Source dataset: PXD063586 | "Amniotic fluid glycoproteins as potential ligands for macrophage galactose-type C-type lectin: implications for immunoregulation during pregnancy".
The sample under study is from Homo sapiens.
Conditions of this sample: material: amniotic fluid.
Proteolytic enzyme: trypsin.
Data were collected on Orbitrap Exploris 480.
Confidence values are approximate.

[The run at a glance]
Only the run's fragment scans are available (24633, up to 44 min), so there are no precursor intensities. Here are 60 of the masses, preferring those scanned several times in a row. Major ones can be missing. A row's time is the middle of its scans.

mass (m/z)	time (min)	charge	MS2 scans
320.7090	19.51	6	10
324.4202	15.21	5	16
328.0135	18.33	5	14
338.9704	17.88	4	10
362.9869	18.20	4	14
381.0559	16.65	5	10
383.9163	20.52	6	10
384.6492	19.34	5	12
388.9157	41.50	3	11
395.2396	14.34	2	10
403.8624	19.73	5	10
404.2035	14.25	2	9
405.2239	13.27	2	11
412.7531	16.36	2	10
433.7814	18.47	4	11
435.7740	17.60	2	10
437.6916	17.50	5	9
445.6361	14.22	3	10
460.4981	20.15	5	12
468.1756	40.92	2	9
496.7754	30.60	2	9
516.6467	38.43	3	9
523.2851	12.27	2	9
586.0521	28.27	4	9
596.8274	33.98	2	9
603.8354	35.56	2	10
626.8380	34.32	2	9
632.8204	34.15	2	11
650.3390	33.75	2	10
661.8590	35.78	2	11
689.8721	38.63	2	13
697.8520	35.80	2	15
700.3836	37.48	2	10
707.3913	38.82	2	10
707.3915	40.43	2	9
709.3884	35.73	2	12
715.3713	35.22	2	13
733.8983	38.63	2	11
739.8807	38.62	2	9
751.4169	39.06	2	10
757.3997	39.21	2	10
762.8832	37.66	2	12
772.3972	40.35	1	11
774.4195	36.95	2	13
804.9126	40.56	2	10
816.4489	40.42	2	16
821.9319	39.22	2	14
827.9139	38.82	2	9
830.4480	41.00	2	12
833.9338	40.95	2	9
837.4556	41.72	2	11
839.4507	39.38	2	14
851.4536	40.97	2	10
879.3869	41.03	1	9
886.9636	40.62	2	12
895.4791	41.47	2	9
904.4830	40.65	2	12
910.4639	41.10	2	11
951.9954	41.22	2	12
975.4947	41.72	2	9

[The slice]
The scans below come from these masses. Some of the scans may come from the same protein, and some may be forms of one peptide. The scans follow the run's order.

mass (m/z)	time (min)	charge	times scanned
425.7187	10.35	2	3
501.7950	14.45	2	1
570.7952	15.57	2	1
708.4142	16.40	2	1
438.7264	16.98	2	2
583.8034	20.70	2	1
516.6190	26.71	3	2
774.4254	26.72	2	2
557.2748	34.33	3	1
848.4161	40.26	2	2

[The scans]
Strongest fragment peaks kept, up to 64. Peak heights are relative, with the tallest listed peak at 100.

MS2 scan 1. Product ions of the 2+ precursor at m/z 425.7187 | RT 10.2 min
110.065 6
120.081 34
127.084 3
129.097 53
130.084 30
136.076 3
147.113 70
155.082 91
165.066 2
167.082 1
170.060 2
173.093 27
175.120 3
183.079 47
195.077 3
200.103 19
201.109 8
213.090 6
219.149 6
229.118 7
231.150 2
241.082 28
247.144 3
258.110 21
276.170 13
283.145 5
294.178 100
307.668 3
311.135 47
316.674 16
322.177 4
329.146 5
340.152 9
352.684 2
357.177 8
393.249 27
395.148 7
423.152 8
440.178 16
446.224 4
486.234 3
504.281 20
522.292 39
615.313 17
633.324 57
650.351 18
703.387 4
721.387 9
Peak labels:
ion	m/z
imm. F	120.081
y1-NH3+	130.084
y1+	147.113
a2+	173.093
b2-H2O+	183.079
int(AQ)	200.103
int(VF-CO)	219.149
int(EV)	229.118
int(VF)	247.144
int(QE)	258.110
y2-H2O+	276.170
y2+	294.178
b3-H2O+	311.135
y5-H2O++	316.674
b3+	329.146
y6-NH3++	352.684
int(QEV)	357.177
y3+	393.249
b4-H2O+	440.178
y4-H2O+	504.281
y4+	522.292
y5-NH3+	633.324
y5+	650.351
y6+	721.387
Assignment: EAQEVFK
Certainty: secure
Source protein: Apolipoprotein B-100 (APOB, P04114)

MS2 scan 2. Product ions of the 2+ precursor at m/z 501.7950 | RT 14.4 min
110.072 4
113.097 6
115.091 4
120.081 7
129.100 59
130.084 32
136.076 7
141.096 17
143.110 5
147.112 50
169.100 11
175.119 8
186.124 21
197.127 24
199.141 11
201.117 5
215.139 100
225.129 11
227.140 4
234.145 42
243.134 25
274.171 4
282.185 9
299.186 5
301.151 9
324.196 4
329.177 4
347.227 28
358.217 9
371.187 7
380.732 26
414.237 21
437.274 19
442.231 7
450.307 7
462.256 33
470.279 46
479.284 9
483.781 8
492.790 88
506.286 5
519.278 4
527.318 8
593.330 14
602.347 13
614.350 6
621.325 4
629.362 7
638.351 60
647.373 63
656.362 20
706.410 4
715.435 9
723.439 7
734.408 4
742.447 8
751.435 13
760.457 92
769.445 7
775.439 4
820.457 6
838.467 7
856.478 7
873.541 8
Peak labels:
ion	m/z
y1-NH3+	130.084
y1+	147.112
a2+	215.139
y2+	234.145
b2+	243.134
int(K[Carbamidomethyl]D)	301.151
y3+	347.227
y6++	380.732
int(LK[Carbamidomethyl]D)	414.237
y7++	437.274
y4+	462.256
prec-H2O++	492.790
int(LLK[Carbamidomethyl]D)	527.318
y5-H2O+	629.362
b5-H2O+	638.351
y5+	647.373
b5+	656.362
y6-H2O+	742.447
b6-H2O+	751.435
y6+	760.457
b6+	769.445
b7-H2O+	838.467
b7+	856.478
y7+	873.541
Assignment: ELLK[Carbamidomethyl]DLSK
Certainty: favoured
Source protein: Apolipoprotein B-100 (APOB, P04114), if the peptide is right

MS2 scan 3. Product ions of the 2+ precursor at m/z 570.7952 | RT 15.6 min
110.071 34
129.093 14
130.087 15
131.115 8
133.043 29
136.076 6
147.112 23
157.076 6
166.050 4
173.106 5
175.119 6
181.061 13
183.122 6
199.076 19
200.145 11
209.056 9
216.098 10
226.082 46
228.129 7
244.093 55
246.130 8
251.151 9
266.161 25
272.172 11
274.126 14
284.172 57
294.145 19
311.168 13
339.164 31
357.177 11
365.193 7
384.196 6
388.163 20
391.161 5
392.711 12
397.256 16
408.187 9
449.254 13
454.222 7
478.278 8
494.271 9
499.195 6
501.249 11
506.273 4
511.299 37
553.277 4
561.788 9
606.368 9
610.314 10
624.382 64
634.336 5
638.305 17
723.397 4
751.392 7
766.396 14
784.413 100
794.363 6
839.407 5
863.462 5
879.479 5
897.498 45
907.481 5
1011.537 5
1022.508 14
Peak labels:
ion	m/z
imm. H	110.071
y1-NH3+	130.087
imm. C(cam)	133.043
y1+	147.112
a2+	216.098
b2-H2O+	226.082
b2+	244.093
int(LH)	251.151
y2-H2O+	266.161
y2+	284.172
b3-H2O+	339.164
b3+	357.177
int(NLH)	365.193
y6-NH3++	384.196
int(NLC[Carbamidomethyl])	388.163
y6++	392.711
y3+	397.256
y7++	449.254
int(LNLH)	478.278
y4-NH3+	494.271
b4-H2O+	499.195
int(NLC[Carbamidomethyl]L)	501.249
y8++	506.273
y4+	511.299
prec-H2O++	561.788
y5+	624.382
y6+	784.413
b7-H2O+	839.407
y7+	897.498
y8+	1011.537
Assignment: ENLC[Carbamidomethyl]LNLHK
Certainty: secure
Source protein: Apolipoprotein B-100 (APOB, P04114)

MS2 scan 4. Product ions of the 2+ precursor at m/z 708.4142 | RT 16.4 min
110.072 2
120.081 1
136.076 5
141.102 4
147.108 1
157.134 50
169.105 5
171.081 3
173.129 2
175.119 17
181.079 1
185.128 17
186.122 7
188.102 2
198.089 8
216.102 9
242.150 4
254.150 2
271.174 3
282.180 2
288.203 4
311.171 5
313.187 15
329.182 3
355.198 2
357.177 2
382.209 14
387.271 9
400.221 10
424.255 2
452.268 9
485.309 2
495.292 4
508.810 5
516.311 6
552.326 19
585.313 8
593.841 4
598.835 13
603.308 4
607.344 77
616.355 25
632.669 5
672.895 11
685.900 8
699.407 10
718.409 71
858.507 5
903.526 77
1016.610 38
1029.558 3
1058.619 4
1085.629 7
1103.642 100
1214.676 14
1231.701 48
Peak labels:
ion	m/z
a2+	157.134
y1+	175.119
b2+	185.128
int(IQ)	242.150
y2-NH3+	271.174
y2+	288.203
int(IQS-H2O)	311.171
b3+	313.187
int(IQS)	329.182
b4-H2O+	382.209
y3+	387.271
b4+	400.221
y7++	452.268
b5-H2O+	495.292
y8++	508.810
y4+	516.311
y9++	552.326
y10-H2O++	607.344
y10++	616.355
y11++	672.895
prec-H2O++	699.407
y6+	718.409
y7+	903.526
y8+	1016.610
b9+	1029.558
y9-H2O+	1085.629
y9+	1103.642
y10-NH3+	1214.676
y10+	1231.701
Assignment: AIQSLK[Carbamidomethyl]TTEVLR
Certainty: probable
Source protein: Apolipoprotein B-100 (APOB, P04114)

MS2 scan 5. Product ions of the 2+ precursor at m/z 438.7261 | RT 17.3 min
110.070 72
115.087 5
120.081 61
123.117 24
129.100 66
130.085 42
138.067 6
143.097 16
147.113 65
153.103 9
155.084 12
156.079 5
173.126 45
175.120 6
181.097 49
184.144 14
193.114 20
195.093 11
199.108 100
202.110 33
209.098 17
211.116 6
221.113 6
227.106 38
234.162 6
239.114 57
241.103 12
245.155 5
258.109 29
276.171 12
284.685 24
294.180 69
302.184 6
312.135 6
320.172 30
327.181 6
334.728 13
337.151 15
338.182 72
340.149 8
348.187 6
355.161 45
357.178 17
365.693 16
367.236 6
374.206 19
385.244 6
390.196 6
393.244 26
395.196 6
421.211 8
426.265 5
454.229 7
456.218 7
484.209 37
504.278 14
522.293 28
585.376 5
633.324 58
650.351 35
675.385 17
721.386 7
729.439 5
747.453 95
Relative to scan 1, the neutral mass is about 26.01 Da heavier. Recurring here: scan 1's y1+, y2+, y3+, y4+, y5+ and y6+. Shifted by that mass: scan 1's b3+ to 355.161.
Peak labels:
ion	m/z
imm. F	120.081
y1-NH3+	130.085
y1+	147.113
a2+	199.108
b2+	227.106
int(QE)	258.109
y2-H2O+	276.171
y2+	294.180
b3-H2O+	337.151
b3+	355.161
int(QEV)	357.178
y3+	393.244
b4+	484.209
y4-H2O+	504.278
y4+	522.293
y5-NH3+	633.324
y5+	650.351
y6+	721.386
Assignment: [Delta:H(2)C(2)]-EAQEVFK
Certainty: probable
Source protein: Apolipoprotein B-100 (APOB, P04114)

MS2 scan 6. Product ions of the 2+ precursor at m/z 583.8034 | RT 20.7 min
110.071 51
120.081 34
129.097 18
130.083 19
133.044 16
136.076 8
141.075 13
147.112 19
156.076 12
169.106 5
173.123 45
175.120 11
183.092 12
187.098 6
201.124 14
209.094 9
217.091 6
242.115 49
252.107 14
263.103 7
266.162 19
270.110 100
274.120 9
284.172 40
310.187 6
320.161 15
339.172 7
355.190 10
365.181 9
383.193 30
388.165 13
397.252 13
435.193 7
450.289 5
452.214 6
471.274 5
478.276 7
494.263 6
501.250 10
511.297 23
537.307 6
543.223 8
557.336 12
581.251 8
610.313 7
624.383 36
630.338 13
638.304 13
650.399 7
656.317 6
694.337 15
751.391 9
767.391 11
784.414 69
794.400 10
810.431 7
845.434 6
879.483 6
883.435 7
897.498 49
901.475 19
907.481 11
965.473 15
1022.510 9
Against scan 3, this peptide measures about 26.02 Da heavier. Recurring here: that scan's y1+, y2+, y3+, y4+, y5+, y6+ and y7+. Moved by the same mass: that scan's b2+ to 270.110, b3+ to 383.193.
Peak labels:
ion	m/z
imm. H	110.071
imm. C(cam)	133.044
y1+	147.112
a2+	242.115
y2-H2O+	266.162
b2+	270.110
int(LC[Carbamidomethyl])	274.120
y2+	284.172
b3-H2O+	365.181
b3+	383.193
int(NLC[Carbamidomethyl])	388.165
y3+	397.252
int(LNLH)	478.276
int(NLC[Carbamidomethyl]L)	501.250
y4+	511.297
b4+	543.223
y5+	624.383
y6-NH3+	767.391
y6+	784.414
b7+	883.435
y7+	897.498
Assignment: [Delta:H(2)C(2)]-ENLC[Carbamidomethyl]LNLHK
Certainty: probable
Source protein: Apolipoprotein B-100 (APOB, P04114)

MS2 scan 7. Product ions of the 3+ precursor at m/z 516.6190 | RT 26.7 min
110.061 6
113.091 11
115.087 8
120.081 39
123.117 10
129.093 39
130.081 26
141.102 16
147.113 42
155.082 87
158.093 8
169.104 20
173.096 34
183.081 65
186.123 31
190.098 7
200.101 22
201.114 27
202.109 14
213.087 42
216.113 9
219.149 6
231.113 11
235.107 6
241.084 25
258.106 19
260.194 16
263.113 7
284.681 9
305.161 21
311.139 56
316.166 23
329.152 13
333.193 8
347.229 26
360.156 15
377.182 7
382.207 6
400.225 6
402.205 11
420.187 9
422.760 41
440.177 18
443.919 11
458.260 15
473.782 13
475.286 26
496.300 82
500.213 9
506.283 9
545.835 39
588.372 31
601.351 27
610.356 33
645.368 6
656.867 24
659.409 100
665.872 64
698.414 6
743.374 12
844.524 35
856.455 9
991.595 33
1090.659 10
Compared with scan 1, the neutral mass is about 697.41 Da heavier. The peaks in common include that scan's y1+. Moved by the same mass: scan 1's y2+ to 991.595 (y8+ here), y3+ to 1090.659 (y9+ here).
Peak labels:
ion	m/z
imm. F	120.081
y1+	147.113
int(AQ)	200.101
int(QE)	258.106
y2+	260.194
int(FK[Carbamidomethyl])	333.193
y3+	347.229
b4-H2O+	440.177
y4-NH3+	458.260
y4+	475.286
y8++	496.300
y9++	545.835
y5+	588.372
y10-H2O++	601.351
y10++	610.356
y6+	659.409
y11-NH3++	665.872
y7+	844.524
y8+	991.595
y9+	1090.659
Assignment: EAQEVFK[Carbamidomethyl]AIQSLK
Certainty: probable
Source protein: Apolipoprotein B-100 (APOB, P04114)

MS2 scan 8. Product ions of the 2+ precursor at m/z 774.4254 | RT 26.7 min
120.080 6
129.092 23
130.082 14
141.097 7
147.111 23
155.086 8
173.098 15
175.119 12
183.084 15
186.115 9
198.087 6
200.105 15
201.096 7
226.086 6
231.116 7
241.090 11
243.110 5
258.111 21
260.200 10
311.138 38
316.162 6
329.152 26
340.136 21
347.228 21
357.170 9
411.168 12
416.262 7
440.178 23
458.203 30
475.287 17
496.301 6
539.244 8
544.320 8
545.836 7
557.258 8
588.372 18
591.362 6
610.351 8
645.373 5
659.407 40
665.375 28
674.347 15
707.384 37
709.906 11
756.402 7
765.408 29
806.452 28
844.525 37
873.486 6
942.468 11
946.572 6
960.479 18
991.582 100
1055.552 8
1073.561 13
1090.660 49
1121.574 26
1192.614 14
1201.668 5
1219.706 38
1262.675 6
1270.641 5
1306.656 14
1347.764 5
Same neutral mass as scan 7, in a different charge state and at about the same time. Recurring here: that scan's y5+, y6+, y7+, y8+, y8++, y9+, y9++ and y10++.
Peak labels:
ion	m/z
imm. F	120.080
y1+	147.111
y2+	260.200
b3-H2O+	311.138
y3+	347.228
b4-H2O+	440.178
y4+	475.287
y8++	496.301
b5-H2O+	539.244
y9++	545.836
b5+	557.258
y5+	588.372
y10++	610.351
y6+	659.407
y11-H2O++	665.375
y12++	709.906
y7+	844.525
b8-H2O+	942.468
b8+	960.479
y8+	991.582
b9-H2O+	1055.552
b9+	1073.561
y9+	1090.660
y10+	1219.706
b11-H2O+	1270.641
y11+	1347.764
Assignment: EAQEVFK[Carbamidomethyl]AIQSLK
Certainty: probable
Source protein: Apolipoprotein B-100 (APOB, P04114)

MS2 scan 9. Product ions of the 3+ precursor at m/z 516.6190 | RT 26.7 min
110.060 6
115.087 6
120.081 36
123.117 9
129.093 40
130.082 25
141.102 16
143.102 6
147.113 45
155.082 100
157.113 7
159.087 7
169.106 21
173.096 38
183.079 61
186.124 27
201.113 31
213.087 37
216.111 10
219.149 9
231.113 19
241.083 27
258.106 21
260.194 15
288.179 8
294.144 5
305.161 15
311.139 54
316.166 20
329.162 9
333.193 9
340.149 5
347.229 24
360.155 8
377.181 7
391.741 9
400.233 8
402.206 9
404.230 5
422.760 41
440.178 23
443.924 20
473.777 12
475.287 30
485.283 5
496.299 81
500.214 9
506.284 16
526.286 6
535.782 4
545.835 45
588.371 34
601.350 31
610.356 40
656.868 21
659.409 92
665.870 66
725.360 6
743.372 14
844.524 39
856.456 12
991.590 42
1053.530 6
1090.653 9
The same precursor as scan 7 and at about the same time. The peaks in common include scan 7's y5+, y6+, y7+, y8+, y8++, y9+, y9++ and y10++.
Peak labels:
ion	m/z
imm. F	120.081
y1+	147.113
b2-H2O+	183.079
int(QE)	258.106
y2+	260.194
int(FK[Carbamidomethyl])	333.193
y3+	347.229
int(FK[Carbamidomethyl]A)	404.230
b4-H2O+	440.178
y4+	475.287
y8++	496.299
y9++	545.835
y5+	588.371
y10-H2O++	601.350
y10++	610.356
y6+	659.409
y11-NH3++	665.870
y7+	844.524
y8+	991.590
y9+	1090.653
Assignment: EAQEVFK[Carbamidomethyl]AIQSLK
Certainty: probable
Source protein: Apolipoprotein B-100 (APOB, P04114)

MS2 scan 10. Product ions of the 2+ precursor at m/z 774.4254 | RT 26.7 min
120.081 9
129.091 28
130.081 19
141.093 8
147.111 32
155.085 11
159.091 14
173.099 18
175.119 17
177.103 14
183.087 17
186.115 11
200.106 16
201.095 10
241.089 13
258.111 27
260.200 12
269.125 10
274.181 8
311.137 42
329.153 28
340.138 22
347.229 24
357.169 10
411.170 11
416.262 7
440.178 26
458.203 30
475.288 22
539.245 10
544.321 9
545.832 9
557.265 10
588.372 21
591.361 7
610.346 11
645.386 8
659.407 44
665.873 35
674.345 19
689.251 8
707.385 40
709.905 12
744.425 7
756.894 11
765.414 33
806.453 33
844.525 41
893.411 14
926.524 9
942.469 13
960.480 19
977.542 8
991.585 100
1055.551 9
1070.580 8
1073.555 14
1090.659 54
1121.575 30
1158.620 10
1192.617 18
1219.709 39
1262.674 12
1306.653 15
Same precursor as scan 8 and at about the same time. Shared peaks include that scan's y6+, y7+, y8+, y9+, y9++, y10+, y10++ and y12++.
Peak labels:
ion	m/z
imm. F	120.081
y1+	147.111
y2+	260.200
b3-H2O+	311.137
y3+	347.229
b4-H2O+	440.178
y4+	475.288
b5-H2O+	539.245
y9++	545.832
b5+	557.265
y5+	588.372
y10++	610.346
y6+	659.407
y11-NH3++	665.873
y12++	709.905
prec-H2O++	765.414
y7+	844.525
b8-H2O+	942.469
b8+	960.480
y8+	991.585
b9-H2O+	1055.551
b9+	1073.555
y9+	1090.659
y10+	1219.709
Assignment: EAQEVFK[Carbamidomethyl]AIQSLK
Certainty: probable
Source protein: Apolipoprotein B-100 (APOB, P04114)

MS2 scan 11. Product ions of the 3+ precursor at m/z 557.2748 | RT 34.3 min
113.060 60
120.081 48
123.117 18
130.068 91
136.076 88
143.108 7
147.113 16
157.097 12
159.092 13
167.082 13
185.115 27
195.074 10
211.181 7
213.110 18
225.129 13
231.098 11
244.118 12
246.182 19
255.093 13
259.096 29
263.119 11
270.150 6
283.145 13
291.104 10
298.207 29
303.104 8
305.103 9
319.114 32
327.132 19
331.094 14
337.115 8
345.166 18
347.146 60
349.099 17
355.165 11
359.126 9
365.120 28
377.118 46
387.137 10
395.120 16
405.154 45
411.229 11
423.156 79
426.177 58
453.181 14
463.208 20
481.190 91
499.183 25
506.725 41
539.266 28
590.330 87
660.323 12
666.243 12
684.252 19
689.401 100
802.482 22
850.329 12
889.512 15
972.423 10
Peak labels:
ion	m/z
imm. F	120.081
imm. Y	136.076
y1+	147.113
imm. W	159.092
a2+	231.098
y2+	246.182
b2+	259.096
y5+	590.330
b5-H2O+	666.243
b5+	684.252
y6+	689.401
y7+	802.482
b7-H2O+	850.329
y8+	889.512
Assignment: EEYFDPSIVGWTVK
Certainty: secure
Source protein: Apolipoprotein B-100 (APOB, P04114)

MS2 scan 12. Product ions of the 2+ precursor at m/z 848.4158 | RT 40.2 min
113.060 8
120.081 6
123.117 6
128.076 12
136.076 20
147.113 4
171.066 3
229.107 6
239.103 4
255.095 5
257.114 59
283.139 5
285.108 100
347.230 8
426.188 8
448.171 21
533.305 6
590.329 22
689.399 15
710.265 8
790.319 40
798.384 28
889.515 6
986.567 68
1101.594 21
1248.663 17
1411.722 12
Compared with scan 11, the neutral mass is about 26.01 Da heavier. Shared peaks include scan 11's y1+, y5+, y6+ and y8+. Moved by the same mass: scan 11's b2+ to 285.108, b5+ to 710.265.
Peak labels:
ion	m/z
imm. F	120.081
imm. Y	136.076
y1+	147.113
a2+	257.114
b2+	285.108
y3+	347.230
b3+	448.171
y4+	533.305
y5+	590.329
y6+	689.399
b5+	710.265
y8+	889.515
y9+	986.567
y10+	1101.594
y11+	1248.663
y12+	1411.722
Assignment: [Delta:H(2)C(2)]-EEYFDPSIVGWTVK
Certainty: probable
Source protein: Apolipoprotein B-100 (APOB, P04114)

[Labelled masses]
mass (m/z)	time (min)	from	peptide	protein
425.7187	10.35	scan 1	EAQEVFK	APOB
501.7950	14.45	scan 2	ELLK[Carbamidomethyl]DLSK (uncertain)	APOB, if the peptide is right
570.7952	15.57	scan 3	ENLC[Carbamidomethyl]LNLHK	APOB
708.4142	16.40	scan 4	AIQSLK[Carbamidomethyl]TTEVLR	APOB
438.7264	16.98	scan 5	[Delta:H(2)C(2)]-EAQEVFK	APOB
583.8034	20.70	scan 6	[Delta:H(2)C(2)]-ENLC[Carbamidomethyl]LNLHK	APOB
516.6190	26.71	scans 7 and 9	EAQEVFK[Carbamidomethyl]AIQSLK	APOB
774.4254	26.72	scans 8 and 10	EAQEVFK[Carbamidomethyl]AIQSLK	APOB
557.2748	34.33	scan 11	EEYFDPSIVGWTVK	APOB
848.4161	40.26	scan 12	[Delta:H(2)C(2)]-EEYFDPSIVGWTVK	APOB

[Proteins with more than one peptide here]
- Scans 1, 3, 4, 5, 6, 7, 8, 9, 10, 11 and 12: 5 peptides of Apolipoprotein B-100 (APOB, P04114). These scans cover residues 4279-4297, 4350-4358 and 4386-4399 of its 4563 residues. Scan 2 may belong here too.